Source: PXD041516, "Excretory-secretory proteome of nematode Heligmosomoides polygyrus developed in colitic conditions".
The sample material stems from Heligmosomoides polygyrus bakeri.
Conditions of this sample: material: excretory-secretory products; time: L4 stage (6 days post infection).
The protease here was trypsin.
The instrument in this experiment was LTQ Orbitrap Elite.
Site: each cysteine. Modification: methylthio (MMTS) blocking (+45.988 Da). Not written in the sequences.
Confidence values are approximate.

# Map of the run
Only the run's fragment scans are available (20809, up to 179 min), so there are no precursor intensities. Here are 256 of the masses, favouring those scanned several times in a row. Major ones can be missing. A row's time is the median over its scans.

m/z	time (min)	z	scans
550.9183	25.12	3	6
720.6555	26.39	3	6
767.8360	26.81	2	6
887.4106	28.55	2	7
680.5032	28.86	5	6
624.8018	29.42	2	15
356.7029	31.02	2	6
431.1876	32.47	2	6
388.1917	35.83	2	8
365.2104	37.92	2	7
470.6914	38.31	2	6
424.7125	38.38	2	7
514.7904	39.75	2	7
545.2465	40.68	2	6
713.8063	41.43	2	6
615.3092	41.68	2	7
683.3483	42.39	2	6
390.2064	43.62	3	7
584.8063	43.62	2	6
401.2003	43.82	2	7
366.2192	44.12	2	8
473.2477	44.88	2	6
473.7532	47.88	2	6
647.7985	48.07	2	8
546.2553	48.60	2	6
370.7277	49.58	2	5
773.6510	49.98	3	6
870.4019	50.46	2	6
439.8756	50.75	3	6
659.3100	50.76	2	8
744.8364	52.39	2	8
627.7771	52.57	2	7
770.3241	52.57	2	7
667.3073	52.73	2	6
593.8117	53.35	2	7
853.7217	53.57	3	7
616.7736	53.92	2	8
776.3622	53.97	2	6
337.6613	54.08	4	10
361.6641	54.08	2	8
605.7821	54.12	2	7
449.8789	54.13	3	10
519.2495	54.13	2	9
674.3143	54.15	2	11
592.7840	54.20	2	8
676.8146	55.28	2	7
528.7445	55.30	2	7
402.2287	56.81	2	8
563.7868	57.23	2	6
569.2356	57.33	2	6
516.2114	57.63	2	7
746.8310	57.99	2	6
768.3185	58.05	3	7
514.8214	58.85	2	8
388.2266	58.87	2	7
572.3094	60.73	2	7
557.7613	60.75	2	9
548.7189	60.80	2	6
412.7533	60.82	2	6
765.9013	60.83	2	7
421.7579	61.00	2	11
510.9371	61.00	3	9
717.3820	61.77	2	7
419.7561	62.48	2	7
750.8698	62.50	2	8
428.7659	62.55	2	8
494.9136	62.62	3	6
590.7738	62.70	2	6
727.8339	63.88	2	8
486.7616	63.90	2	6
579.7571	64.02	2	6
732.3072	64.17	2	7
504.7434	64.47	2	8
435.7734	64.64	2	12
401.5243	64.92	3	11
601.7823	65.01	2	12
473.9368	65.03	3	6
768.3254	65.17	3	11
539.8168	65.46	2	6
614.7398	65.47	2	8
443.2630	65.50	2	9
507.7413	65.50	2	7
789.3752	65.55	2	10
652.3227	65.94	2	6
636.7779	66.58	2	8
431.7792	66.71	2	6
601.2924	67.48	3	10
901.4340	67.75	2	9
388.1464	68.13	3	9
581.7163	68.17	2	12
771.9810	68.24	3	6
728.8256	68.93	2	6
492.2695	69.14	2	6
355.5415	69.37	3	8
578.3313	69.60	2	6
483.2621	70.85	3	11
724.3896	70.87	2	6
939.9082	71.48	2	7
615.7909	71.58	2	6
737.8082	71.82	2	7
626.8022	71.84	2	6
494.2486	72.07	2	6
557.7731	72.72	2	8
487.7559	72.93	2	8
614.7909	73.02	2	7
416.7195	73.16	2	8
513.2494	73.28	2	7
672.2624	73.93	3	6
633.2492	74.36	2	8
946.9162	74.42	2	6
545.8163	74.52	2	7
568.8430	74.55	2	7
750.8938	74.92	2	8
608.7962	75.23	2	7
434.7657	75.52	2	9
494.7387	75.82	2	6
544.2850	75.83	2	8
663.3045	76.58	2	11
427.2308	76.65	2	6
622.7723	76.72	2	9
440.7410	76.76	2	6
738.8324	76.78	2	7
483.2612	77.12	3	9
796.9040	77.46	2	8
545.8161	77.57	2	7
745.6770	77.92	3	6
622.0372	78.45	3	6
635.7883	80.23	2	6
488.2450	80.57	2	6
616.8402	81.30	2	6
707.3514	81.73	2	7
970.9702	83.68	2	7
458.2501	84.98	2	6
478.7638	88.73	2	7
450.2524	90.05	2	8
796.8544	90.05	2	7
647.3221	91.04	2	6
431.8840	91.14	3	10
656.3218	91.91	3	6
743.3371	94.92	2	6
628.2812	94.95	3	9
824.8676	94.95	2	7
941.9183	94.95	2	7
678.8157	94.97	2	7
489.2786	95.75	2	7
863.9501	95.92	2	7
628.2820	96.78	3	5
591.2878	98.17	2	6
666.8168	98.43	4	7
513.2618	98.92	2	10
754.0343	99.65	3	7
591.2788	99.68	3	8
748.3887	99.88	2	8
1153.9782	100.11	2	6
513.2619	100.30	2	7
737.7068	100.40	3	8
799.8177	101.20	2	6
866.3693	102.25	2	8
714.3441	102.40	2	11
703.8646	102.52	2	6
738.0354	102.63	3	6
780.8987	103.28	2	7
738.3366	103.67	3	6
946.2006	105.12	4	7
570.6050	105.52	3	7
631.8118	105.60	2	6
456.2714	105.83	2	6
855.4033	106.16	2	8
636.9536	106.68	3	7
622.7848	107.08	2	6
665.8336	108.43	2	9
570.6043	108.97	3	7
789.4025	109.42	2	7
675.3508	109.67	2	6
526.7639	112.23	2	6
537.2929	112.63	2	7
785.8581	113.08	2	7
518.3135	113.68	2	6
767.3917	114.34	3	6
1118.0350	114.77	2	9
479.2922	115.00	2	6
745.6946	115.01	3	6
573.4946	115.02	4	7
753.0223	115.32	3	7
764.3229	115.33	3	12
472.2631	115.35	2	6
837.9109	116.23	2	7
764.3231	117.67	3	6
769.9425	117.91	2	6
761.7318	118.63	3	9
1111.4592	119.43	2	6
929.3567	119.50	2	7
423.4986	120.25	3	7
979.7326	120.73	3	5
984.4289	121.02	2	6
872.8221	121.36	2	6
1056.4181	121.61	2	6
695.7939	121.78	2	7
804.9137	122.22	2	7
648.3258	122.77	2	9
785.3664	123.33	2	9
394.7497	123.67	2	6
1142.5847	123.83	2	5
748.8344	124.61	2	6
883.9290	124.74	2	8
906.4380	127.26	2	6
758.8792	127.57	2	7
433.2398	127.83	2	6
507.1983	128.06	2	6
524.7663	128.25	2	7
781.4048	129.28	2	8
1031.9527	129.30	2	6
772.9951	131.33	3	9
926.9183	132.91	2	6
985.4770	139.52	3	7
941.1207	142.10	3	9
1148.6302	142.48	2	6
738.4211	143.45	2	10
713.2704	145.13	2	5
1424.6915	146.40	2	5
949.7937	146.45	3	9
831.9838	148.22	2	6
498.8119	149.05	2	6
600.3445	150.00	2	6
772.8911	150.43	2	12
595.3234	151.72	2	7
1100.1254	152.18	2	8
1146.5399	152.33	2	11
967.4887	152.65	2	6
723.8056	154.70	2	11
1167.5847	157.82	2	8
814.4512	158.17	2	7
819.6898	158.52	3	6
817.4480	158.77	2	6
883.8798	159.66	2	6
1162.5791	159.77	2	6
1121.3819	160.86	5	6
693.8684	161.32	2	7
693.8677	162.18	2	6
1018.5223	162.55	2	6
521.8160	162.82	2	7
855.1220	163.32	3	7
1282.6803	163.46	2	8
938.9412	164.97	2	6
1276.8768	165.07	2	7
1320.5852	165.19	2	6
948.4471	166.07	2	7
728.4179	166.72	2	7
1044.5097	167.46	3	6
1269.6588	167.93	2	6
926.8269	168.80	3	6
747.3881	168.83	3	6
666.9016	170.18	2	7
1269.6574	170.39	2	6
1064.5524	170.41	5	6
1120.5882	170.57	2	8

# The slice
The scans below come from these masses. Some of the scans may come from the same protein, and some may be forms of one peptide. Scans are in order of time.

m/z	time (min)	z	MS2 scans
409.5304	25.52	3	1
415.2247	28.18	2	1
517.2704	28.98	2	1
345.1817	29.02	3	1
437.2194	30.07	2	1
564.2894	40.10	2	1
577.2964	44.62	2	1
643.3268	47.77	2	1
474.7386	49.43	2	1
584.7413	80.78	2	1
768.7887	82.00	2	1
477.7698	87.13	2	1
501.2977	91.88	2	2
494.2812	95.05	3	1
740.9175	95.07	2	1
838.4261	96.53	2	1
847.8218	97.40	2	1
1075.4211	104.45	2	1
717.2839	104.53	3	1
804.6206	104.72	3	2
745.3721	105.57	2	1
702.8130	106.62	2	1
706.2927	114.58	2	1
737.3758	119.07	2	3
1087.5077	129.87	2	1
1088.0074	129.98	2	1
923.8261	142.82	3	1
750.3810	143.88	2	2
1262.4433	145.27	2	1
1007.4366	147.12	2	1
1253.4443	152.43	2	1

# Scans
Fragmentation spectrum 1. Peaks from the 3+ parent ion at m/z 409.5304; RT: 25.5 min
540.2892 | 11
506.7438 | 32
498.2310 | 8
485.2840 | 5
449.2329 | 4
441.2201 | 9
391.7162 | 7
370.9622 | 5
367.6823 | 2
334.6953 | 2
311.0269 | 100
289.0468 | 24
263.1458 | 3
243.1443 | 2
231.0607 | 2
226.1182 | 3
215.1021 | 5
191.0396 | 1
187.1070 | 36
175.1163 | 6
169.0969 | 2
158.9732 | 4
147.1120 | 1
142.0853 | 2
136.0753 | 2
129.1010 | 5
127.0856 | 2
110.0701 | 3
Peaks accounted for: y1 (175.1163), y3 (441.2201), y4 (540.2892), y5++ (334.6953), y6++ (391.7162), y7++ (449.2329), y8++ (506.7438), b2 (215.1021), y8-NH3++ (498.2310), a2 (187.1070), int. DD (231.0607), int. NK (243.1443), H immonium (110.0701)
Top hit: DVDDNKVEHR, 0.99
Protein: Endoribonuclease (HPBE_LOCUS7773, A0A3P8BNI7)

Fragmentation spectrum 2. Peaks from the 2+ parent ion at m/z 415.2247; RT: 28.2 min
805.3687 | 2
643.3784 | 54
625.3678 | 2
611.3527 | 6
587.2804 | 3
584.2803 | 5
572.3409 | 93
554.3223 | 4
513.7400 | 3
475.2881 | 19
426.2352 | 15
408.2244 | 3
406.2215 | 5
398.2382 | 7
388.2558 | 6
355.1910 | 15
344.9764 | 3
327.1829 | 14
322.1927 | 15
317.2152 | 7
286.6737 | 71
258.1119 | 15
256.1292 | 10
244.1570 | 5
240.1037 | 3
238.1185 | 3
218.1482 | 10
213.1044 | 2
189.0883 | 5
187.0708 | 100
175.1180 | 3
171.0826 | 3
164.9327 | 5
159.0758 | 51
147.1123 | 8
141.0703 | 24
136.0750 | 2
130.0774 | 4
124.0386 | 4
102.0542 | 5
Peaks accounted for: y1 (147.1123), y2 (218.1482), y3 (317.2152), y4 (388.2558), y5 (475.2881), y6 (572.3409), y6++ (286.6737), y7 (643.3784), y7++ (322.1927), b2 (187.0708), b3 (258.1119), y7-H2O (625.3678), a2 (159.0758), parent-H2O++ (406.2215), int. APS-H2O (238.1185), int. APS (256.1292), int. PSAVA (426.2352), E immonium (102.0542)
Top hit: GEAPSAVAK, 0.99
Protein: EGF-like domain-containing protein (HPBE_LOCUS13055, A0A3P7Z4N2)

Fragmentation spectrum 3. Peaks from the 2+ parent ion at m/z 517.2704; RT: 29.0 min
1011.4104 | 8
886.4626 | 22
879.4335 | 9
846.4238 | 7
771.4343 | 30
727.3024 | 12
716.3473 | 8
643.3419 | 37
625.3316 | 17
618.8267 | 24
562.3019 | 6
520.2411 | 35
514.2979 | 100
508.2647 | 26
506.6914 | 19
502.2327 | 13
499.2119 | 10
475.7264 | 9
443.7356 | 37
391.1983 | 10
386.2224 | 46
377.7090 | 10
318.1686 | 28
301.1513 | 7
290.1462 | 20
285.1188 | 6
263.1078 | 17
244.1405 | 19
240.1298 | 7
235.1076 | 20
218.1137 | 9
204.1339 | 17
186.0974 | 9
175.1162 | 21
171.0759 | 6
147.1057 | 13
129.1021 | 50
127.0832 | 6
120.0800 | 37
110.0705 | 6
Peaks accounted for: y2 (204.1339), y5 (514.2979), y6 (643.3419), y7 (771.4343), y7++ (386.2224), y8 (886.4626), y8++ (443.7356), b3 (391.1983), b4 (520.2411), y1-H2O (129.1021), y3-NH3 (301.1513), y6-H2O (625.3316), y7-NH3++ (377.7090), b4-H2O (502.2327), a2 (235.1076), parent-H2O++ (508.2647), F immonium (120.0800)
Top hit: FDKEPVNGK, 0.99
Protein: Sushi domain-containing protein (HPBE_LOCUS7929, A0A183FL41)

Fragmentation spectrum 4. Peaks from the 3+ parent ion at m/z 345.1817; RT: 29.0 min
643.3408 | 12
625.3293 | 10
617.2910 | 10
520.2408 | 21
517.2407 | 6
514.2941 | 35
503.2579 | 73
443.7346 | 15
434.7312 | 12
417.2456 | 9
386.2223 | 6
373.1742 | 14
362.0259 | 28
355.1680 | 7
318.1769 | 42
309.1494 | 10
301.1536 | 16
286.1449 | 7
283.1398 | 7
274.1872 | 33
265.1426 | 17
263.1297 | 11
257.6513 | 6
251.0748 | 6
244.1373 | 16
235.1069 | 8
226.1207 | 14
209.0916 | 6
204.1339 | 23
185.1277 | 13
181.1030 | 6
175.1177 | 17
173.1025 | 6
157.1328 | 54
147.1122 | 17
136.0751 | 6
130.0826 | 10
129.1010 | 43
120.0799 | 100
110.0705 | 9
Same neutral mass as scan 3, in a different charge state and at about the same time. Shared peaks include that scan's b4, y2, y5, y6, y7++ and y8++.
Peaks accounted for: y1 (147.1122), y2 (204.1339), y3 (318.1769), y4 (417.2456), y5 (514.2941), y5++ (257.6513), y6 (643.3408), y7++ (386.2223), y8++ (443.7346), b4 (520.2408), b5 (617.2910), b5++ (309.1494), y1-H2O (129.1010), y3-NH3 (301.1536), y6-H2O (625.3293), y8-H2O++ (434.7312), a2 (235.1069), int. DKE (373.1742), F immonium (120.0799)
Top hit: FDKEPVNGK, 0.99
Protein: Sushi domain-containing protein (HPBE_LOCUS7929, A0A183FL41)

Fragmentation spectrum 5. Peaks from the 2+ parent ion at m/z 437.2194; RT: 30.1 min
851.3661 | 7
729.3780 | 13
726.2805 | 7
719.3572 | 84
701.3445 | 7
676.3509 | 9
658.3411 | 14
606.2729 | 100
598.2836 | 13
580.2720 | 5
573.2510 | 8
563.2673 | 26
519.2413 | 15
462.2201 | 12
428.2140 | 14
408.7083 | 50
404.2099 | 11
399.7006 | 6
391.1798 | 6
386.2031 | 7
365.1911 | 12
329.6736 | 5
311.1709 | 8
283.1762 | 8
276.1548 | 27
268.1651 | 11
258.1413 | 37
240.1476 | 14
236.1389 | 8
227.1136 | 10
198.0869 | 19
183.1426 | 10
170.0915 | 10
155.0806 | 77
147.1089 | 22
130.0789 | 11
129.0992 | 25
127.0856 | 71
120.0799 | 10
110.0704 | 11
Peaks accounted for: y3 (404.2099), y4 (519.2413), y5 (606.2729), y6 (719.3572), y7++ (408.7083), b2 (155.0806), b3 (268.1651), y2-NH3 (258.1413), y3-H2O (386.2031), y6-H2O (701.3445), y7-H2O++ (399.7006), a2 (127.0856), parent-H2O++ (428.2140)
Top hit: GPLSDEQK, 0.90
Protein: GLOBIN domain-containing protein (A0A8L8KT65)

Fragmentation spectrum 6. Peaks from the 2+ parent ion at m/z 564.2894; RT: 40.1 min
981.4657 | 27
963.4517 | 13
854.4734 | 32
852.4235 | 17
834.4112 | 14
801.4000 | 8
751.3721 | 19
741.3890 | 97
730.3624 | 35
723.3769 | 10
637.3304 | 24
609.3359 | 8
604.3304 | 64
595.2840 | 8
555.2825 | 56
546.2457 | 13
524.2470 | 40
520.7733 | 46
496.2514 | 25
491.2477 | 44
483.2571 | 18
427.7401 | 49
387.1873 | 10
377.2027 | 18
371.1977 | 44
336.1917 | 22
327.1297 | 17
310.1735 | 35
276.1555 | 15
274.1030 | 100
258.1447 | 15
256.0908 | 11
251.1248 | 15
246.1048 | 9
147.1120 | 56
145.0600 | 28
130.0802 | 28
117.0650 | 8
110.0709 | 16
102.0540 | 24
Peaks accounted for: y1 (147.1120), y2 (276.1555), y3 (377.2027), y4 (491.2477), y5 (604.3304), y6 (741.3890), y6++ (371.1977), y7 (854.4734), y7++ (427.7401), y9++ (520.7733), b2 (145.0600), b3 (274.1030), b4 (387.1873), b5 (524.2470), b6 (637.3304), b7 (751.3721), b8 (852.4235), b9 (981.4657), y2-H2O (258.1447), y6-H2O (723.3769), y8-H2O++ (483.2571), b3-H2O (256.0908), b8-H2O (834.4112), b9-H2O (963.4517), a2 (117.0650), a5 (496.2514), a6 (609.3359), parent-H2O++ (555.2825), E immonium (102.0540), H immonium (110.0709)
Top hit: SGELHLNTEK, 0.99
Protein: Apyrase (A0A183G8J6)

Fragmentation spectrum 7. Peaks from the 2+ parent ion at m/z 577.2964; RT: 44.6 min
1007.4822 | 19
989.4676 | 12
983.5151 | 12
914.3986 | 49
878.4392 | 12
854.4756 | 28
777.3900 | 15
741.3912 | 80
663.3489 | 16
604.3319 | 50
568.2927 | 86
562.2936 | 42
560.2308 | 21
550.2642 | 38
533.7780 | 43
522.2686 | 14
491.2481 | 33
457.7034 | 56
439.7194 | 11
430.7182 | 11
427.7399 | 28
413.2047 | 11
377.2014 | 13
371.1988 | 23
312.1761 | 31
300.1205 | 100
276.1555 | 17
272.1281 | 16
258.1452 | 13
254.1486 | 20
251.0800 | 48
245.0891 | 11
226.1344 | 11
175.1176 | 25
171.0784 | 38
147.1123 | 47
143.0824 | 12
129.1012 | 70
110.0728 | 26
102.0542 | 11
Compared with scan 6, this peptide measures about 26.01 Da heavier. The peaks in common include scan 6's y2, y3, y4, y5, y6, y6++, y7 and y7++. Moved by the same mass: that scan's b2 to 171.0784, b3 to 300.1205, b4 to 413.2047, b5 to 550.2642, b6 to 663.3489.
Peaks accounted for: y1 (147.1123), y2 (276.1555), y3 (377.2014), y4 (491.2481), y5 (604.3319), y6 (741.3912), y6++ (371.1988), y7 (854.4756), y7++ (427.7399), y8 (983.5151), b2 (171.0784), b3 (300.1205), b4 (413.2047), b5 (550.2642), b6 (663.3489), b7 (777.3900), b8 (878.4392), b8++ (439.7194), b9 (1007.4822), y1-H2O (129.1012), y2-H2O (258.1452), b8-H2O++ (430.7182), b9-H2O (989.4676), a2 (143.0824), a3 (272.1281), a5 (522.2686), parent-H2O++ (568.2927), E immonium (102.0542), H immonium (110.0728)
Top hit: [+26.0157]-SGELHLNTEK, 0.60
Protein: Apyrase (A0A183G8J6), if the peptide is right

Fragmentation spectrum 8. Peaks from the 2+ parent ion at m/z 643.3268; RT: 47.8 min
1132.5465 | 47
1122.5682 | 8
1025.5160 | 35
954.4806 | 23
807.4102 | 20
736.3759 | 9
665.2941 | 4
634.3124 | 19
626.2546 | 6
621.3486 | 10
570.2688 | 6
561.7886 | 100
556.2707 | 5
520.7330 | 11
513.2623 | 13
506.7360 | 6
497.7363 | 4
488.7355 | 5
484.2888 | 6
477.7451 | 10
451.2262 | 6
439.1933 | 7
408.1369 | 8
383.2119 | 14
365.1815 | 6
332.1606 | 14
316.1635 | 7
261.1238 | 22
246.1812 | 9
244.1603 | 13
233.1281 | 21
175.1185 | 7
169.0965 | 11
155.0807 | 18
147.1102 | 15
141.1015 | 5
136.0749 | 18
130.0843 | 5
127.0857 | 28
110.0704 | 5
Peaks accounted for: y2 (246.1812), y4 (484.2888), y5 (621.3486), y6 (736.3759), y7 (807.4102), y8 (954.4806), y8++ (477.7451), y9 (1025.5160), y9++ (513.2623), y10 (1122.5682), y10++ (561.7886), b2 (261.1238), b3 (332.1606), b6 (665.2941), b9++ (520.7330), b10++ (570.2688), y1-NH3 (130.0843), a2 (233.1281), parent-H2O++ (634.3124), int. PA-CO (141.1015), int. PA (169.0965), int. PAF (316.1635), H immonium (110.0704), Y immonium (136.0749)
Top hit: YPAFADHTHVK, 0.90
Protein: Novel secreted protein 4 (nsp-4, G3C8V6)

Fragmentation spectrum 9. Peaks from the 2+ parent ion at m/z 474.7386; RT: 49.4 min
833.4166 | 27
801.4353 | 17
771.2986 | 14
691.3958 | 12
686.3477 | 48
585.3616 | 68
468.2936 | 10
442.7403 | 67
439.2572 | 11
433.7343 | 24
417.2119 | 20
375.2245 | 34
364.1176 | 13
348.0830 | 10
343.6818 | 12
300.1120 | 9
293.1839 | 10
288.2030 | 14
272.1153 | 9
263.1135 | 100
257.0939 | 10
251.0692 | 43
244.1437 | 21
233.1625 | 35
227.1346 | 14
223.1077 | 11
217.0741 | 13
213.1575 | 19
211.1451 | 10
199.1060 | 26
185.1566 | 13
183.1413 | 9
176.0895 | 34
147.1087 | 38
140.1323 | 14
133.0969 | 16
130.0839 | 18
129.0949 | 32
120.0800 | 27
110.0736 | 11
Peaks accounted for: y3 (375.2245), y5 (585.3616), y5++ (293.1839), y7 (801.4353), b3 (364.1176), y1-NH3 (130.0839), parent-CH4SO++ (442.7403)
Top hit: M[+15.9949]DTPILDK, 0.35
Protein: INVERT_DEFENSINS domain-containing protein (HPBE_LOCUS18843, A0A183GA34), if the peptide is right

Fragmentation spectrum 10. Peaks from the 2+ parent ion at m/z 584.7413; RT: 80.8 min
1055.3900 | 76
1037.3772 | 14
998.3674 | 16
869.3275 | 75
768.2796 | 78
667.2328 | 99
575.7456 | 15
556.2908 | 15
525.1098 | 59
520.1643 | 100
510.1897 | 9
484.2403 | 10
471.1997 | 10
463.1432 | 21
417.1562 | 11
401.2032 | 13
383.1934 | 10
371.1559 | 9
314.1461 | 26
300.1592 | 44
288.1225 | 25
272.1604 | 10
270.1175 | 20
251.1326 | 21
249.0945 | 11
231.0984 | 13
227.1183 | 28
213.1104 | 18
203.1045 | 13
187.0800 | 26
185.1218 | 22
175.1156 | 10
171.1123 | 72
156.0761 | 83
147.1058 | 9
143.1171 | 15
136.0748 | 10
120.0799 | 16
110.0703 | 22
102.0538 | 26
Peaks accounted for: y1 (156.0761), y3 (314.1461), y4 (463.1432), y5 (520.1643), y6 (667.2328), y7 (768.2796), y8 (869.3275), y9 (998.3674), y10 (1055.3900), b2 (171.1123), b3 (300.1592), b4 (401.2032), y10-H2O (1037.3772), b4-H2O (383.1934), b5-H2O (484.2403), a2 (143.1171), a3 (272.1604), int. TT (203.1045), int. ET (231.0984), E immonium (102.0538), H immonium (110.0703), F immonium (120.0799)
Top hit: LGETTFGCSAH, 0.99
Protein: Novel secreted protein 4 (nsp-4, G3C8V6)

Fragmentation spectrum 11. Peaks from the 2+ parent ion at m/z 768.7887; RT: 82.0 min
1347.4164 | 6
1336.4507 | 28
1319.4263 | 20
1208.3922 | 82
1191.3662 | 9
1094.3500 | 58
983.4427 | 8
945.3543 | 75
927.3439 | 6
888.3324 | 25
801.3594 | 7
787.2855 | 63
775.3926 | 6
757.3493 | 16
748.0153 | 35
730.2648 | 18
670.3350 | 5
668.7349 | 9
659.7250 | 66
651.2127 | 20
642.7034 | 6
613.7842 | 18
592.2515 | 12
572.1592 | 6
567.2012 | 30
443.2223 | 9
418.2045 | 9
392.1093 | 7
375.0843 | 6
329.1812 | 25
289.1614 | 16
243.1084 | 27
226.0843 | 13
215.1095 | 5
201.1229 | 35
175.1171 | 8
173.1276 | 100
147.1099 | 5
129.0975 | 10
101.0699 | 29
Peaks accounted for: y1 (175.1171), y2 (289.1614), y3 (418.2045), y4 (567.2012), y5 (730.2648), y6 (787.2855), y7 (888.3324), y8 (945.3543), y9 (1094.3500), y10 (1208.3922), y11 (1336.4507), y11++ (668.7349), b2 (201.1229), b3 (329.1812), b4 (443.2223), y8-H2O (927.3439), y10-NH3 (1191.3662), y11-NH3 (1319.4263), y11-H2O++ (659.7250), a2 (173.1276), int. QN (243.1084), Q immonium (101.0699)
Top hit: SIQNCGTGYCENR, 0.99
Protein: INVERT_DEFENSINS domain-containing protein (HPBE_LOCUS18843, A0A183GA34)

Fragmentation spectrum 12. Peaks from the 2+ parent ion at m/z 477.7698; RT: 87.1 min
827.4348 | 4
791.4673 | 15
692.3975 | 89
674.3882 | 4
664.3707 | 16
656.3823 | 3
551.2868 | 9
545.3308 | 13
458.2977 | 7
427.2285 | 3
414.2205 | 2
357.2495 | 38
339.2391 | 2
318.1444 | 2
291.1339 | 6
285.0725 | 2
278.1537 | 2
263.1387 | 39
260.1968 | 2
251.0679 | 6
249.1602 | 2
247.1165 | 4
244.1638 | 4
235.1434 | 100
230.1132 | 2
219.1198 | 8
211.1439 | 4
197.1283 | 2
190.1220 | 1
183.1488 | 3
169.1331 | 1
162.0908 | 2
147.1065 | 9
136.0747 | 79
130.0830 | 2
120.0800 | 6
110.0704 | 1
Peaks accounted for: y2 (260.1968), y3 (357.2495), y4 (458.2977), y5 (545.3308), y6 (692.3975), y7 (791.4673), b2 (263.1387), y3-H2O (339.2391), y6-H2O (674.3882), a2 (235.1434), int. PL-CO (183.1488), int. PL (211.1439), F immonium (120.0800), Y immonium (136.0747)
Top hit: YVFSTPLK, 0.99
Protein: Sushi domain-containing protein (HPBE_LOCUS16067, A0A3P8E851)

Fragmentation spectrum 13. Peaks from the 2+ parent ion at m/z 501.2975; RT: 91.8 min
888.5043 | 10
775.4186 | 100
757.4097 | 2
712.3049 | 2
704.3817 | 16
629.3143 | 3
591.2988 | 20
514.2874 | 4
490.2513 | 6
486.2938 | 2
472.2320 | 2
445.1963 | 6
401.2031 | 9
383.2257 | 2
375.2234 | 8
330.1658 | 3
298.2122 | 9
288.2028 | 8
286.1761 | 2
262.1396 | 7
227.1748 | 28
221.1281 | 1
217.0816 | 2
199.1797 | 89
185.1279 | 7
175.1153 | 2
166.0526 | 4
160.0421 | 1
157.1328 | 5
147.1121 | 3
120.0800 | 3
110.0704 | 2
Peaks accounted for: y1 (147.1121), y2 (262.1396), y3 (375.2234), y4 (490.2513), y5 (591.2988), y6 (704.3817), y7 (775.4186), y8 (888.5043), b2 (227.1748), b3 (298.2122), y7-H2O (757.4097), a2 (199.1797), int. IA-CO (157.1328), int. IA (185.1279), int. TD (217.0816), int. AIT (286.1761), int. ITD (330.1658), int. AITD (401.2031)
Top hit: LIAITDLDK, 0.99
Protein: Apyrase (A0A183G8J6)

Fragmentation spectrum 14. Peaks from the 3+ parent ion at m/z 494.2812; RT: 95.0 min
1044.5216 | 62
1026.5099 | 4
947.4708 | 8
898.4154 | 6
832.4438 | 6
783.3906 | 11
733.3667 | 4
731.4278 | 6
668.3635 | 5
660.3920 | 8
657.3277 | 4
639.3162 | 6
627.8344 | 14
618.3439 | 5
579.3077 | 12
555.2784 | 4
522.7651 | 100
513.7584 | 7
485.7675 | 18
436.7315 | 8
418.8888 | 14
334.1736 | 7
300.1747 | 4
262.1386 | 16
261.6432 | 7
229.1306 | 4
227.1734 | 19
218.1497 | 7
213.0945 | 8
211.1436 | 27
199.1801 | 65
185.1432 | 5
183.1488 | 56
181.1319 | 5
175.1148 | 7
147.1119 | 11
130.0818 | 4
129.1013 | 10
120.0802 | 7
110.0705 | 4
Peaks accounted for: y1 (147.1119), y2 (262.1386), y5 (618.3439), y6 (733.3667), y7 (832.4438), y8 (947.4708), y9 (1044.5216), y9++ (522.7651), y10++ (579.3077), y11++ (627.8344), y11+++ (418.8888), b2 (227.1734), y1-H2O (129.1013), y9-H2O (1026.5099), y9-H2O++ (513.7584), a2 (199.1801), int. IP-CO (183.1488), int. IP (211.1436), int. PDVDK (555.2784), int. PDVDKI (668.3635)
Top hit: IIPLPDVDKIDDK, 0.99
Protein: a variant or close relative of Troponin I 4 (A0A183FGS2)

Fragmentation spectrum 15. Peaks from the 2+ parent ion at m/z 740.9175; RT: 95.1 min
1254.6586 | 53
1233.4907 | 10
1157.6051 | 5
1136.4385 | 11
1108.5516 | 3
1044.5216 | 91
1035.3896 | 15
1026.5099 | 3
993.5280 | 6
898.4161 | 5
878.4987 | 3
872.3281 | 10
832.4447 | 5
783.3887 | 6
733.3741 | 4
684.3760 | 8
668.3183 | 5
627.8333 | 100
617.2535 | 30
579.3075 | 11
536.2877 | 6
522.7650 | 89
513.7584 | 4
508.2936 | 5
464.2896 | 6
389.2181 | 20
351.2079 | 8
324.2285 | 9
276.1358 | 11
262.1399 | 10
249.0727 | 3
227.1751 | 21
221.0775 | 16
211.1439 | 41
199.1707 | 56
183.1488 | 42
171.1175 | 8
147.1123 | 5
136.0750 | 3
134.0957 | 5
Same neutral mass as scan 14, in a different charge state and at about the same time. Shared peaks include that scan's y1, y2, y6, y7, y9, y9++, y10++ and y11++.
Peaks accounted for: y1 (147.1123), y2 (262.1399), y6 (733.3741), y7 (832.4447), y9 (1044.5216), y9++ (522.7650), y10 (1157.6051), y10++ (579.3075), y11 (1254.6586), y11++ (627.8333), y12++ (684.3760), b2 (227.1751), b3 (324.2285), y9-H2O (1026.5099), y9-H2O++ (513.7584), int. IP-CO (183.1488), int. IP (211.1439)
Top hit: IIPLPDVDKIDDK, 0.99
Protein: a variant or close relative of Troponin I 4 (A0A183FGS2)

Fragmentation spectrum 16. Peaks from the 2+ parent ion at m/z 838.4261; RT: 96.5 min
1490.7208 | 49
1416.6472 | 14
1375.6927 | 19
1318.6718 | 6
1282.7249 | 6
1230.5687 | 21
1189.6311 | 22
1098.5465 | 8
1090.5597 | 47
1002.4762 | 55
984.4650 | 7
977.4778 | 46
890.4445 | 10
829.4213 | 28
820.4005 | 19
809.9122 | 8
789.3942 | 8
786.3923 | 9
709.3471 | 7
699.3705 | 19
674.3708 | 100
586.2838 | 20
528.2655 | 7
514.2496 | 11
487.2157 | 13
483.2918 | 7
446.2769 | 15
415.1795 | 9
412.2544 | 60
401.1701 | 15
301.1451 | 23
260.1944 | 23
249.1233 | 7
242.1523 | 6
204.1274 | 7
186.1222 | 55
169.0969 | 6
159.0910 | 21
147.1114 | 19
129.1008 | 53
Peaks accounted for: y1 (147.1114), y2 (260.1944), y3 (446.2769), y5 (674.3708), y6 (789.3942), y7 (890.4445), y8 (977.4778), y9 (1090.5597), y10 (1189.6311), y11 (1318.6718), y12 (1375.6927), y13 (1490.7208), y14++ (809.9122), b2 (186.1222), b5 (487.2157), b6 (586.2838), b7 (699.3705), b8 (786.3923), b10 (1002.4762), b12 (1230.5687), b13 (1416.6472), y1-H2O (129.1008), b2-NH3 (169.0969), b10-H2O (984.4650), parent-H2O++ (829.4213), int. N[+0.9840]GEV (401.1701), int. PMW (415.1795), int. PMWI (528.2655), W immonium (159.0910)
Top hit: GKN[+0.9840]GEVLSTDPMWIK, 0.90
Protein: Apyrase (A0A183G8J6)

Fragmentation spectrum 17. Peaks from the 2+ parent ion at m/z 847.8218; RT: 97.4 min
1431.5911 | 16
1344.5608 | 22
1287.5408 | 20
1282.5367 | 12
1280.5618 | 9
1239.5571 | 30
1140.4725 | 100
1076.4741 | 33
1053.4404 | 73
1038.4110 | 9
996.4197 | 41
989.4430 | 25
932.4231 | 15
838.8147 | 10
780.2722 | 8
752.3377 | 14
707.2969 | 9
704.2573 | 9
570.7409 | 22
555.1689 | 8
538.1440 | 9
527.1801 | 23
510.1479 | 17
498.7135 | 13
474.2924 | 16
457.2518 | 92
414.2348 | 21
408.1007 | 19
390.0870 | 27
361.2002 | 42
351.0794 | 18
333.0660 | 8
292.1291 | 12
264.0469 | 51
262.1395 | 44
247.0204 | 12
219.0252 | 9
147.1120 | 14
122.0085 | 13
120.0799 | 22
Peaks accounted for: y1 (147.1120), y2 (262.1395), y4 (474.2924), y6 (752.3377), y8 (996.4197), y8++ (498.7135), y9 (1053.4404), y10 (1140.4725), y10++ (570.7409), y11 (1287.5408), y12 (1344.5608), y13 (1431.5911), b2 (264.0469), b3 (351.0794), b4 (408.1007), b5 (555.1689), y8-CH4SO (932.4231), y9-CH4SO (989.4430), y10-CH4SO (1076.4741), y12-CH4SO (1280.5618), y13-H2O++ (707.2969), b2-NH3 (247.0204), b3-H2O (333.0660), b4-H2O (390.0870), b5-NH3 (538.1440), a1 (122.0085), parent-H2O++ (838.8147), int. SGF (292.1291), F immonium (120.0799)
Top hit: CNSGFSGPM[+15.9949]CEIVDK, 0.70 / CNSGFSGP[+15.9949]MCEIVDK, 0.30
These differ only in where the modification sits.
Protein: EGF-like domain-containing protein (HPBE_LOCUS13055, A0A3P7Z4N2)

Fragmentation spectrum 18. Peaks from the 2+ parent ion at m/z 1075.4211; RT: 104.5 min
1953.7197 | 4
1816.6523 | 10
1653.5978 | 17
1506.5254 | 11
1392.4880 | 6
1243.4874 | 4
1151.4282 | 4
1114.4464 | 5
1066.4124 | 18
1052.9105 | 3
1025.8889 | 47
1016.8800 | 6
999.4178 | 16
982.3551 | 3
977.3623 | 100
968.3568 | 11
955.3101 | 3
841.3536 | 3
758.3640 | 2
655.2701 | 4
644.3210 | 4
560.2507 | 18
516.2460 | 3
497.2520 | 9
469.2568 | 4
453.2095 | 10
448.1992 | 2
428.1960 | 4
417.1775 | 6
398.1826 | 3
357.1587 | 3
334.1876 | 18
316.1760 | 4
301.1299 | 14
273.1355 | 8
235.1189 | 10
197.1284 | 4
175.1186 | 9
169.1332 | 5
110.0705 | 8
Peaks accounted for: y1 (175.1186), y3 (453.2095), y5 (655.2701), y6 (841.3536), y8 (999.4178), y9 (1114.4464), y10 (1243.4874), y11 (1392.4880), y12 (1506.5254), y13 (1653.5978), y14 (1816.6523), y15 (1953.7197), y15++ (977.3623), y16++ (1025.8889), b2 (197.1284), b3 (334.1876), b4 (497.2520), b5 (644.3210), b6 (758.3640), b9 (1151.4282), y15-H2O++ (968.3568), y16-H2O++ (1016.8800), b3-H2O (316.1760), a2 (169.1332), a4 (469.2568), parent-H2O++ (1066.4124), int. PH (235.1189), int. HY-CO (273.1355), int. HY (301.1299), int. PHY (398.1826), int. HYF (448.1992), H immonium (110.0705)
Top hit: VPHYFNCEDGTWSDYDR, 0.99
Protein: Sushi domain-containing protein (HPBE_LOCUS7929, A0A183FL41)

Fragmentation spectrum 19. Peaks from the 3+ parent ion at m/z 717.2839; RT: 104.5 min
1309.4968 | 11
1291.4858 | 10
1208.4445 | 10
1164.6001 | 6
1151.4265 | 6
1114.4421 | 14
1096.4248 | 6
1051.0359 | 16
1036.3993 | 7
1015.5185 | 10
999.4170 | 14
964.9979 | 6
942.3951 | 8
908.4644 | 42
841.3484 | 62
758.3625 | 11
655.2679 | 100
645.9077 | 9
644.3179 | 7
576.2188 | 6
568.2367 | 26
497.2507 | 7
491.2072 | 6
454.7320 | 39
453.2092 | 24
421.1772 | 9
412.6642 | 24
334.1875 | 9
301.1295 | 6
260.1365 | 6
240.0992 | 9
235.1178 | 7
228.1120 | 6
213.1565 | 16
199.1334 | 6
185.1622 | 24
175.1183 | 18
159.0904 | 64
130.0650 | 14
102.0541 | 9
Same neutral mass as scan 18, at another charge and at about the same time. The peaks in common include that scan's b6, b9, y1, y3, y5, y6, y8 and y9.
Peaks accounted for: y1 (175.1183), y3 (453.2092), y4 (568.2367), y5 (655.2679), y6 (841.3484), y6++ (421.1772), y7 (942.3951), y8 (999.4170), y9 (1114.4421), b3 (334.1875), b4 (497.2507), b5 (644.3179), b6 (758.3625), b8 (1036.3993), b9 (1151.4265), b9++ (576.2188), b10 (1208.4445), b11 (1309.4968), y6-NH3++ (412.6642), y8-H2O++ (491.2072), y9-H2O (1096.4248), b11-H2O (1291.4858), int. PH (235.1178), int. HY (301.1295), E immonium (102.0541), W immonium (159.0904)
Top hit: VPHYFNCEDGTWSDYDR, 0.99
Protein: Sushi domain-containing protein (HPBE_LOCUS7929, A0A183FL41)

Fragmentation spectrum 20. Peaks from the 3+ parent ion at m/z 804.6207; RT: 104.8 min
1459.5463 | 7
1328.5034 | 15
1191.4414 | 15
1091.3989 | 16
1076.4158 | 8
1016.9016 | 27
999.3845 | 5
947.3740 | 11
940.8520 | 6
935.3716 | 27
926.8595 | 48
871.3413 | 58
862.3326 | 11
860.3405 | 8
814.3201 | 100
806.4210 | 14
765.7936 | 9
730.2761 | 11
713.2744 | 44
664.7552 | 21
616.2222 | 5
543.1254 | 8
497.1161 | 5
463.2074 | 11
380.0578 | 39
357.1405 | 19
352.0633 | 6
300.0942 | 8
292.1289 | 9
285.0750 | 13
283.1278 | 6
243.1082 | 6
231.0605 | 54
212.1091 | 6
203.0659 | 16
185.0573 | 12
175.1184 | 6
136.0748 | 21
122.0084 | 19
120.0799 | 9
Peaks accounted for: y1 (175.1184), y4 (616.2222), y5 (713.2744), y5++ (357.1405), y6 (860.3405), y7 (947.3740), y8 (1076.4158), y9 (1191.4414), y10 (1328.5034), y10++ (664.7552), y11 (1459.5463), y11++ (730.2761), y12++ (765.7936), y13++ (814.3201), y14++ (871.3413), y15++ (935.3716), y16++ (1016.9016), y17++ (1091.3989), b2 (231.0605), b3 (380.0578), b4 (543.1254), y14-H2O++ (862.3326), y15-NH3++ (926.8595), a2 (203.0659), a3 (352.0633), int. QN (243.1082), int. YQ (292.1289), F immonium (120.0799), Y immonium (136.0748)
Top hit: DDCYQNPAMHDESFPYCER, 0.99
Protein: EGF-like domain-containing protein (HPBE_LOCUS13055, A0A3P7Z4N2)

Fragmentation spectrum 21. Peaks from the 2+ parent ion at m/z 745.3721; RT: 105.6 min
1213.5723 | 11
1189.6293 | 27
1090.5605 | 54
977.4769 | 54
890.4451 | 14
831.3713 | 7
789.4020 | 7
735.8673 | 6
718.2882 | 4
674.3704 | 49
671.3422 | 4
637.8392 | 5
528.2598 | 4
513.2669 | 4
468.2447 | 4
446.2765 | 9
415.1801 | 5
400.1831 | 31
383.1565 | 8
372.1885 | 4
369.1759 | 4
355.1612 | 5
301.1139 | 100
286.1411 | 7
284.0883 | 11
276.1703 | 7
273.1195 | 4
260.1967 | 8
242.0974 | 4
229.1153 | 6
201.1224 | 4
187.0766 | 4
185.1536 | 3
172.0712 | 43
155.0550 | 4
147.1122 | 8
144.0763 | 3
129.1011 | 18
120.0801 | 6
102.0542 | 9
Compared with scan 16, the neutral mass is about 186.11 Da lighter. The peaks in common include that scan's y2, y3, y5, y6, y7, y8, y9 and y10. Moved by the same mass: scan 16's b5 to 301.1139 (b3 here), b6 to 400.1831 (b4 here), b7 to 513.2669 (b5 here).
Peaks accounted for: y1 (147.1122), y2 (260.1967), y3 (446.2765), y5 (674.3704), y6 (789.4020), y7 (890.4451), y8 (977.4769), y9 (1090.5605), y10 (1189.6293), b2 (172.0712), b3 (301.1139), b4 (400.1831), b5 (513.2669), y1-H2O (129.1011), b3-NH3 (284.0883), b4-NH3 (383.1565), a2 (144.0763), a3 (273.1195), a4 (372.1885), int. LS (201.1224), int. GEV (286.1411), int. PMW (415.1801), E immonium (102.0542)
Top hit: NGEVLSTDPMWIK, 0.99
Protein: Apyrase (A0A183G8J6)

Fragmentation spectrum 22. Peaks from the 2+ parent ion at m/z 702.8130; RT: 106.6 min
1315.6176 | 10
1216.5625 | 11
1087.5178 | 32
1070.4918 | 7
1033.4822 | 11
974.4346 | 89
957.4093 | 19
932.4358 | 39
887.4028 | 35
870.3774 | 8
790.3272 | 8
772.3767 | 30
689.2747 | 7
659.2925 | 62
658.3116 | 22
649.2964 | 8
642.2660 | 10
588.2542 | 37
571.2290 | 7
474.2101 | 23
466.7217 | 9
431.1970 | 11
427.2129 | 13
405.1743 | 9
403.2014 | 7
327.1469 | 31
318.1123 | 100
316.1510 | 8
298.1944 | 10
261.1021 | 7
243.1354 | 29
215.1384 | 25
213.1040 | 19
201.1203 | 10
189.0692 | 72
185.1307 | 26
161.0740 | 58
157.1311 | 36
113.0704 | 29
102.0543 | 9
Peaks accounted for: y4 (474.2101), y5 (588.2542), y6 (659.2925), y7 (772.3767), y8 (887.4028), y9 (974.4346), y10 (1087.5178), y11 (1216.5625), b2 (189.0692), b3 (318.1123), b4 (431.1970), y5-NH3 (571.2290), y6-NH3 (642.2660), y8-NH3 (870.3774), y9-NH3 (957.4093), y10-NH3 (1070.4918), a2 (161.0740), a4 (403.2014), int. LA (185.1307), int. EL-CO (215.1384), int. EL (243.1354), int. LSD (316.1510), E immonium (102.0543)
Top hit: GMELSDLANFNGH, 0.99
Protein: Apyrase (A0A183G8J6)

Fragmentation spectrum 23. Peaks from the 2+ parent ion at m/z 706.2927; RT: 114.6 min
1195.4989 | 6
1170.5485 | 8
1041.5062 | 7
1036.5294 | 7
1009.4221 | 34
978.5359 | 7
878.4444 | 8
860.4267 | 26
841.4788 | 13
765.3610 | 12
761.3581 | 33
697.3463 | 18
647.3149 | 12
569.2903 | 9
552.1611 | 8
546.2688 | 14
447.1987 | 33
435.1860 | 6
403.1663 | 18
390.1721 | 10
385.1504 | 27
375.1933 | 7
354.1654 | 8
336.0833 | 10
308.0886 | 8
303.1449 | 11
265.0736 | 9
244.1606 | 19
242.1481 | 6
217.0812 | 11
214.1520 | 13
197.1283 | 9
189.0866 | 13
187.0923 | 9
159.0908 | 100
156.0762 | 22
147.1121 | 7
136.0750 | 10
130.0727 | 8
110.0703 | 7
Peaks accounted for: y1 (156.0762), y2 (303.1449), y3 (390.1721), y4 (447.1987), y5 (546.2688), y6 (647.3149), y7 (761.3581), y8 (860.4267), y9 (1009.4221), y10 (1195.4989), b2 (217.0812), b3 (403.1663), b4 (552.1611), b3-H2O (385.1504), a2 (189.0866), int. WC-CO (308.0886), int. WC (336.0833), H immonium (110.0703), W immonium (159.0908)
Top hit: DTWCVNTVGSFH, 0.99
Protein: EGF-like domain-containing protein (HPBE_LOCUS13055, A0A3P7Z4N2)

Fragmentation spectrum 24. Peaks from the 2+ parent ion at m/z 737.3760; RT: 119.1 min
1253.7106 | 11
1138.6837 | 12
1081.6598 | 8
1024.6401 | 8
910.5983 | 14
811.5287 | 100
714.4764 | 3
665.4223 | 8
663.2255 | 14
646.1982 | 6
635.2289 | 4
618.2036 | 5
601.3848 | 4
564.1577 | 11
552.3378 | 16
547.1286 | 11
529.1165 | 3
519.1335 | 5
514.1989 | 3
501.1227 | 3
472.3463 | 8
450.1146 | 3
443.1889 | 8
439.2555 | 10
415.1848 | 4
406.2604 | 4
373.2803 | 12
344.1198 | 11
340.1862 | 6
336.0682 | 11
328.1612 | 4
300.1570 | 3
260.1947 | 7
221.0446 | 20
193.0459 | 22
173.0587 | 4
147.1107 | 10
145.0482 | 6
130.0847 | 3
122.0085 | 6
Peaks accounted for: y1 (147.1107), y2 (260.1947), y3 (373.2803), y4 (472.3463), y5 (601.3848), y6 (714.4764), y7 (811.5287), y7++ (406.2604), y8 (910.5983), y9 (1024.6401), y10 (1081.6598), y11 (1138.6837), y12 (1253.7106), b2 (221.0446), b3 (336.0682), b5 (450.1146), b6 (564.1577), b7 (663.2255), y1-NH3 (130.0847), b6-NH3 (547.1286), b7-NH3 (646.1982), a1 (122.0085), a2 (193.0459), a7 (635.2289), int. GGNV (328.1612), int. PLE (340.1862), int. DGGN (344.1198), int. VPLE (439.2555), int. PLEVL (552.3378), int. PLEVLI (665.4223)
Top hit: CADGGNVPLEVLIK, 0.99
Protein: INVERT_DEFENSINS domain-containing protein (HPBE_LOCUS18843, A0A183GA34)

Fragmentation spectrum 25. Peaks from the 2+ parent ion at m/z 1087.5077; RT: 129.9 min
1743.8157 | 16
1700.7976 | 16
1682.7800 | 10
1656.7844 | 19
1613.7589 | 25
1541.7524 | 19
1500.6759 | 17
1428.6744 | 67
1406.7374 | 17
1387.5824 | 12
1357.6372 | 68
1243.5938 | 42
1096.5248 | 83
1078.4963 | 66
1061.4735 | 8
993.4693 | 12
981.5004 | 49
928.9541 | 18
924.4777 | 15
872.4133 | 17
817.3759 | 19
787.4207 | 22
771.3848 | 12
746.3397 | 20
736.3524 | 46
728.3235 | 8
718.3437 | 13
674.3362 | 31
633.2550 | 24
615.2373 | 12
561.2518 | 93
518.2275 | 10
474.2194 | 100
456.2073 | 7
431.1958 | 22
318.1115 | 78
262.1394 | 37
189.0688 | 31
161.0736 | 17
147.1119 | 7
Compared with scan 22, the neutral mass is about 769.39 Da heavier. The peaks in common include that scan's b2, b3 and b4. Shifted by that mass: scan 22's y4 to 1243.5938 (y11 here), y5 to 1357.6372 (y12 here), y6 to 1428.6744 (y13 here), y7 to 1541.7524 (y14 here), y8 to 1656.7844 (y15 here).
Peaks accounted for: y1 (147.1119), y2 (262.1394), y4 (474.2194), y5 (561.2518), y6 (674.3362), y7 (787.4207), y8 (924.4777), y9 (981.5004), y10 (1096.5248), y11 (1243.5938), y12 (1357.6372), y13 (1428.6744), y14 (1541.7524), y14++ (771.3848), y15 (1656.7844), y16 (1743.8157), y16++ (872.4133), y17++ (928.9541), y18++ (993.4693), b2 (189.0688), b3 (318.1115), b4 (431.1958), b5 (518.2275), b6 (633.2550), b7 (746.3397), b8 (817.3759), b10 (1078.4963), b13 (1387.5824), b14 (1500.6759), b15 (1613.7589), b16 (1700.7976), y4-H2O (456.2073), b7-H2O (728.3235), b16-H2O (1682.7800), a2 (161.0736), a7 (718.3437)
Top hit: GMELSDLANFN[+0.9840]GHLLSPDDK, 0.99
Protein: Apyrase (A0A183G8J6)

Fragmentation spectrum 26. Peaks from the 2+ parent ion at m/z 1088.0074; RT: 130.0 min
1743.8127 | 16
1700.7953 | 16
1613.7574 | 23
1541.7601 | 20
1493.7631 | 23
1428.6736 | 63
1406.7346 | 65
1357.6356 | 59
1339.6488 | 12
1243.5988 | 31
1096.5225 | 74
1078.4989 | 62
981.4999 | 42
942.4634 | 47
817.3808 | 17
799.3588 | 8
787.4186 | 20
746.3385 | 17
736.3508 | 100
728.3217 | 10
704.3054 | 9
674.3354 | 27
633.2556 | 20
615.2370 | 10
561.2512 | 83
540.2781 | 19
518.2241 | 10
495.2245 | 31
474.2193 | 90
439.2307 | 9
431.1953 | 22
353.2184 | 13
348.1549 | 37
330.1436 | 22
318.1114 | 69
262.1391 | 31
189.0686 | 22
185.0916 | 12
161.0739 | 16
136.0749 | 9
Peaks accounted for: y2 (262.1391), y4 (474.2193), y5 (561.2512), y6 (674.3354), y7 (787.4186), y9 (981.4999), y10 (1096.5225), y11 (1243.5988), y12 (1357.6356), y13 (1428.6736), y14 (1541.7601), y16 (1743.8127), b2 (189.0686), b3 (318.1114), b4 (431.1953), b5 (518.2241), b6 (633.2556), b7 (746.3385), b8 (817.3808), b15 (1613.7574), b16 (1700.7953), b7-H2O (728.3217), b8-H2O (799.3588), a2 (161.0739), int. SP (185.0916)
Top hit: GMELSDLANFN[+0.9840]GHLLSPDDK with an M+1 precursor, 0.90
Protein: Apyrase (A0A183G8J6)

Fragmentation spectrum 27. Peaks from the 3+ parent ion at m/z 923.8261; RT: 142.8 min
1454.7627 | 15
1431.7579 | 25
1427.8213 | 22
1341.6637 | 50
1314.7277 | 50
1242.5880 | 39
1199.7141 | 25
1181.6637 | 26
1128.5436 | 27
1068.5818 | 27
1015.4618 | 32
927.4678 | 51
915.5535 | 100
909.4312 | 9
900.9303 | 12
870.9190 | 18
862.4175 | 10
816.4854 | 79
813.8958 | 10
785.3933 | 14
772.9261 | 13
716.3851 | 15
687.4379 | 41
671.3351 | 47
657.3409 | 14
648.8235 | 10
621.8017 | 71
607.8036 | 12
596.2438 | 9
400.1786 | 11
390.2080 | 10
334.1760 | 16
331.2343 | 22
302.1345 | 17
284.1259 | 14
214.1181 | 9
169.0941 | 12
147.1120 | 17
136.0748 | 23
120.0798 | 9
Peaks accounted for: y1 (147.1120), y3 (331.2343), y7 (687.4379), y8 (816.4854), y9 (915.5535), y12 (1199.7141), y13 (1314.7277), y14 (1427.8213), b3 (334.1760), b9 (1015.4618), b10 (1128.5436), b11 (1242.5880), b11++ (621.8017), b12 (1341.6637), b12++ (671.3351), b13 (1454.7627), b14++ (785.3933), b15++ (813.8958), b16++ (870.9190), b17++ (927.4678), b16-NH3++ (862.4175), int. NV (214.1181), Y immonium (136.0748)
Top hit: LGYVGMHEQINVLDGNLVEGSLVALK with an M+1 precursor, 0.99
Protein: Sushi domain-containing protein (HPBE_LOCUS16067, A0A3P8E851)

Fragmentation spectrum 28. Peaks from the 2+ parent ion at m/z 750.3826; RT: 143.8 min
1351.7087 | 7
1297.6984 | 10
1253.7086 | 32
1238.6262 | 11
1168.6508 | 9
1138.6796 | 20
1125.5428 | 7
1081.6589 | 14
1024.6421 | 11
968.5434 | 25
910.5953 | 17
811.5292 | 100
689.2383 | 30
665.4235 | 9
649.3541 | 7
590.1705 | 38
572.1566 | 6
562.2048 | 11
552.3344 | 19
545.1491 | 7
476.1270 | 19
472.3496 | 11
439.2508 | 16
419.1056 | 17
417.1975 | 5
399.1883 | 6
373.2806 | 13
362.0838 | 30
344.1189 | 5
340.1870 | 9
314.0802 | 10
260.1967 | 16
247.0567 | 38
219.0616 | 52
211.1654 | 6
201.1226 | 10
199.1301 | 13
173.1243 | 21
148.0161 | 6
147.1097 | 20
Compared with scan 24, the neutral mass is about 26.01 Da heavier. Recurring here: that scan's y3, y4, y7, y8, y9, y10, y11 and y12. Shifted by that mass: that scan's b2 to 247.0567, b3 to 362.0838, b5 to 476.1270, b6 to 590.1705, b7 to 689.2383.
Peaks accounted for: y2 (260.1967), y3 (373.2806), y4 (472.3496), y7 (811.5292), y8 (910.5953), y9 (1024.6421), y10 (1081.6589), y11 (1138.6796), y12 (1253.7086), b2 (247.0567), b3 (362.0838), b4 (419.1056), b5 (476.1270), b6 (590.1705), b7 (689.2383), b6-H2O (572.1566), a2 (219.0616), int. PLE (340.1870), int. DGGN (344.1189), int. PLEVLI (665.4235)
Top hit: [+26.0157]-CADGGNVPLEVLIK, 0.90
Protein: INVERT_DEFENSINS domain-containing protein (HPBE_LOCUS18843, A0A183GA34)

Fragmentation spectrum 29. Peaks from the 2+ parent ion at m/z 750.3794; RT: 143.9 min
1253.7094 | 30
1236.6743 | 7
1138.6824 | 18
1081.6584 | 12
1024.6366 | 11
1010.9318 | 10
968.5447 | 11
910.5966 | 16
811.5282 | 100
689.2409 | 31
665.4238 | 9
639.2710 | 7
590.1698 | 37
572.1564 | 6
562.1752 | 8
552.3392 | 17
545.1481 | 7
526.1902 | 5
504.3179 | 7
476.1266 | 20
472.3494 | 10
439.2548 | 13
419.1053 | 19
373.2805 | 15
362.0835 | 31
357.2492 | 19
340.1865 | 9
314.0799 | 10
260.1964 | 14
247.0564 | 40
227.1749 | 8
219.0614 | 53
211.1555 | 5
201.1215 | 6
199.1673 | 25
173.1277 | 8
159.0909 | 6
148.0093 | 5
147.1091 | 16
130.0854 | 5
The same precursor as scan 28 and at about the same time. The peaks in common include scan 28's y3, y4, y7, y8, y9, y10, y11 and y12.
Peaks accounted for: y2 (260.1964), y3 (373.2805), y4 (472.3494), y7 (811.5282), y8 (910.5966), y9 (1024.6366), y10 (1081.6584), y11 (1138.6824), y12 (1253.7094), b2 (247.0564), b3 (362.0835), b4 (419.1053), b5 (476.1266), b6 (590.1698), b7 (689.2409), y1-NH3 (130.0854), y12-NH3 (1236.6743), b6-H2O (572.1564), a2 (219.0614), a6 (562.1752), int. LI (227.1749), int. PLE (340.1865), int. VPLE (439.2548), int. PLEVL (552.3392), int. PLEVLI (665.4238)
Top hit: [+26.0157]-CADGGNVPLEVLIK, 0.90
Protein: INVERT_DEFENSINS domain-containing protein (HPBE_LOCUS18843, A0A183GA34)

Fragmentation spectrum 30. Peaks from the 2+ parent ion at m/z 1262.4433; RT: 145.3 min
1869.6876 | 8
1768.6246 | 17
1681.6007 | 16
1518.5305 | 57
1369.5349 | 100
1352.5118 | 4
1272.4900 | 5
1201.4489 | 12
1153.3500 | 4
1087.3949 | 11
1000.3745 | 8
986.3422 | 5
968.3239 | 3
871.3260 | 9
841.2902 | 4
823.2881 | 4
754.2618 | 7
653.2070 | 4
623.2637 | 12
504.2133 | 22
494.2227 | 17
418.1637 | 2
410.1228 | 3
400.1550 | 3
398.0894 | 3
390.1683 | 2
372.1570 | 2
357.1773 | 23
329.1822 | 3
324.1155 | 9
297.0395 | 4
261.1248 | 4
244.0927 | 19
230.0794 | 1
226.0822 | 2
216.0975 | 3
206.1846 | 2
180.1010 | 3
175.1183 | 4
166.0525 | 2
Peaks accounted for: y1 (175.1183), y2 (324.1155), y4 (494.2227), y5 (623.2637), y7 (871.3260), y8 (1000.3745), y9 (1087.3949), y10 (1201.4489), y11 (1272.4900), y12 (1369.5349), y13 (1518.5305), y14 (1681.6007), y15 (1768.6246), y16 (1869.6876), b2 (244.0927), b3 (357.1773), b4 (504.2133), b5 (653.2070), b6 (754.2618), b7 (841.2902), b9 (1153.3500), y12-NH3 (1352.5118), b2-H2O (226.0822), b7-H2O (823.2881), b8-H2O (986.3422), a2 (216.0975), a3 (329.1822), int. LM[+15.9949] (261.1248), int. M[+15.9949]C (297.0395), int. ELM[+15.9949]-H2O (372.1570), int. ELM[+15.9949] (390.1683), int. M[+15.9949]CT (398.0894), int. LM[+15.9949]C (410.1228)
Top hit: NELM[+15.9949]CTSYCPANSECVEGICR with an M+2 precursor, 0.99
Protein: EGF-like domain-containing protein (HPBE_LOCUS13055, A0A3P7Z4N2)

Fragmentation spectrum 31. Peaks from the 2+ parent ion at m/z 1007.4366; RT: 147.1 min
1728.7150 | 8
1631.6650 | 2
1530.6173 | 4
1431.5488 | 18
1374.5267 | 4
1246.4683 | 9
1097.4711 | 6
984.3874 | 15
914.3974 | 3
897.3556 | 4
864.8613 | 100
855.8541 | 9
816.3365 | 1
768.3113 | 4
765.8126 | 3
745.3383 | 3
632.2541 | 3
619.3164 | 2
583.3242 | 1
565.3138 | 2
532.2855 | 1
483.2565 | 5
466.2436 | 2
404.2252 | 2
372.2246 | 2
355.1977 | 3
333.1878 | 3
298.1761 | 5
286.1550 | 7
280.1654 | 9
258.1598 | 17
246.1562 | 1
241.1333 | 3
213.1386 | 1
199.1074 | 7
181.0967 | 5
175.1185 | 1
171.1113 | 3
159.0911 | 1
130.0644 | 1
Peaks accounted for: y1 (175.1185), y2 (246.1562), y3 (333.1878), y4 (404.2252), y5 (532.2855), y6 (619.3164), y7 (768.3113), y8 (897.3556), y9 (984.3874), y10 (1097.4711), y11 (1246.4683), y12 (1374.5267), y13 (1431.5488), y14 (1530.6173), y14++ (765.8126), y15 (1631.6650), y15++ (816.3365), y16 (1728.7150), y16++ (864.8613), y17++ (914.3974), b2 (286.1550), b5 (583.3242), y16-H2O++ (855.8541), b4-H2O (466.2436), b5-H2O (565.3138), a2 (258.1598), int. PT-CO (171.1113), int. PT-H2O (181.0967), int. PT (199.1074), int. VPT-H2O (280.1654), int. VPT (298.1761), int. PTVG (355.1977), int. PTVGQ (483.2565), int. PTVGQC (632.2541), W immonium (159.0911)
Top hit: WVPTVGQCISECSQASAR, 0.99
Protein: Sushi domain-containing protein (HPBE_LOCUS16067, A0A3P8E851)

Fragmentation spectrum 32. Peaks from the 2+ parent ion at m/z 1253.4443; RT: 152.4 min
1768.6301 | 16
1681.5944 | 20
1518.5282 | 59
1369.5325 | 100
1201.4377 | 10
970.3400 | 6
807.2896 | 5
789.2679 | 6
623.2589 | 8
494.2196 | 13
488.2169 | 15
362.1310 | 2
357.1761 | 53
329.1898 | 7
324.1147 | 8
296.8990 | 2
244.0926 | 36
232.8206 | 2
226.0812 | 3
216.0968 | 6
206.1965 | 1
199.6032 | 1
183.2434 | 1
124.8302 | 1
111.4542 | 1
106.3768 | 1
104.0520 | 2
Peaks accounted for: y2 (324.1147), y4 (494.2196), y5 (623.2589), y10 (1201.4377), y12 (1369.5325), y13 (1518.5282), y14 (1681.5944), y15 (1768.6301), b2 (244.0926), b3 (357.1761), b4 (488.2169), b2-H2O (226.0812), b7-H2O (807.2896), b8-H2O (970.3400), a2 (216.0968), M immonium (104.0520)
Top hit: NELMCTSYCPANSECVEGICR, 0.99
Protein: EGF-like domain-containing protein (HPBE_LOCUS13055, A0A3P7Z4N2)

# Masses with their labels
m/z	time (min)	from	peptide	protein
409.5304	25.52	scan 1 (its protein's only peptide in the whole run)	DVDDNKVEHR	Endoribonuclease (A0A3P8BNI7) (rests on one peptide)
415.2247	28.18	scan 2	GEAPSAVAK	EGF-like domain-containing protein (A0A3P7Z4N2)
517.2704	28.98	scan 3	FDKEPVNGK	Sushi domain-containing protein (A0A183FL41)
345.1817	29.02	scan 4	FDKEPVNGK	Sushi domain-containing protein (A0A183FL41)
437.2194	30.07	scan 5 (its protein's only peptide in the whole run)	GPLSDEQK	GLOBIN domain-containing protein (A0A8L8KT65) (rests on one peptide)
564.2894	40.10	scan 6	SGELHLNTEK	Apyrase (A0A183G8J6)
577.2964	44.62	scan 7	[+26.0157]-SGELHLNTEK (uncertain)	Apyrase (A0A183G8J6), if the peptide is right
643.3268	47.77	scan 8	YPAFADHTHVK	nsp-4
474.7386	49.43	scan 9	M[+15.9949]DTPILDK (only a guess)	INVERT_DEFENSINS domain-containing protein (A0A183GA34), if the peptide is right
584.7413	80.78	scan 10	LGETTFGCSAH	nsp-4
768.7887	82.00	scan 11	SIQNCGTGYCENR	INVERT_DEFENSINS domain-containing protein (A0A183GA34)
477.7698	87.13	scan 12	YVFSTPLK	Sushi domain-containing protein (A0A3P8E851)
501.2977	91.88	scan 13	LIAITDLDK	Apyrase (A0A183G8J6)
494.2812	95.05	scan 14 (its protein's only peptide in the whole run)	IIPLPDVDKIDDK	a variant or close relative of Troponin I 4 (A0A183FGS2) (rests on one peptide)
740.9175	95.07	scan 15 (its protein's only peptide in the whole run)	IIPLPDVDKIDDK	a variant or close relative of Troponin I 4 (A0A183FGS2) (rests on one peptide)
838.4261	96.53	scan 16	GKN[+0.9840]GEVLSTDPMWIK	Apyrase (A0A183G8J6)
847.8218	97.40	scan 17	CNSGFSGPM[+15.9949]CEIVDK (site uncertain)	EGF-like domain-containing protein (A0A3P7Z4N2)
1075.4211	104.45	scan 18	VPHYFNCEDGTWSDYDR	Sushi domain-containing protein (A0A183FL41)
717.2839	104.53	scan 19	VPHYFNCEDGTWSDYDR	Sushi domain-containing protein (A0A183FL41)
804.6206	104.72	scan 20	DDCYQNPAMHDESFPYCER	EGF-like domain-containing protein (A0A3P7Z4N2)
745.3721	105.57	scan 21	NGEVLSTDPMWIK	Apyrase (A0A183G8J6)
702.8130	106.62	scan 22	GMELSDLANFNGH	Apyrase (A0A183G8J6)
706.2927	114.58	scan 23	DTWCVNTVGSFH	EGF-like domain-containing protein (A0A3P7Z4N2)
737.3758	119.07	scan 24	CADGGNVPLEVLIK	INVERT_DEFENSINS domain-containing protein (A0A183GA34)
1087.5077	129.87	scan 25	GMELSDLANFN[+0.9840]GHLLSPDDK	Apyrase (A0A183G8J6)
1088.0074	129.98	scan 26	GMELSDLANFN[+0.9840]GHLLSPDDK with an M+1 precursor	Apyrase (A0A183G8J6)
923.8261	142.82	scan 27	LGYVGMHEQINVLDGNLVEGSLVALK with an M+1 precursor	Sushi domain-containing protein (A0A3P8E851)
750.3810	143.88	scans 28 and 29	[+26.0157]-CADGGNVPLEVLIK	INVERT_DEFENSINS domain-containing protein (A0A183GA34)
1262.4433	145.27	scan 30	NELM[+15.9949]CTSYCPANSECVEGICR with an M+2 precursor	EGF-like domain-containing protein (A0A3P7Z4N2)
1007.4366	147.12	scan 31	WVPTVGQCISECSQASAR	Sushi domain-containing protein (A0A3P8E851)
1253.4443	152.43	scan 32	NELMCTSYCPANSECVEGICR	EGF-like domain-containing protein (A0A3P7Z4N2)

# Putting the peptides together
- Scans 2, 17, 20, 23, 30 and 32: 5 peptides of EGF-like domain-containing protein (HPBE_LOCUS13055, A0A3P7Z4N2). These scans cover residues 73-91, 114-128, 718-738, 767-778 and 982-990 of its 1462 residues.
- Scans 3, 4, 18 and 19: 2 peptides of Sushi domain-containing protein (HPBE_LOCUS7929, A0A183FL41). These scans cover residues 34-42 and 131-147 of its 151 residues.
- Scans 6, 13, 16, 21, 22, 25 and 26: 6 peptides of Apyrase (A0A183G8J6). These scans cover residues 18-26, 43-52, 77-96 and 148-162 of its 316 residues. Scan 7 may belong here too.
- Scans 8 and 10: 2 peptides of Novel secreted protein 4 (nsp-4, G3C8V6). These scans cover residues 116-126 and 130-140 of its 155 residues.
- Scans 11, 24, 28 and 29: 2 peptides of INVERT_DEFENSINS domain-containing protein (HPBE_LOCUS18843, A0A183GA34). These scans cover residues 47-59 and 70-83 of its 86 residues. Scan 9 may belong here too.
- Scans 12, 27 and 31: 3 peptides of Sushi domain-containing protein (HPBE_LOCUS16067, A0A3P8E851). These scans cover residues 30-47, 88-113 and 131-138 of its 391 residues.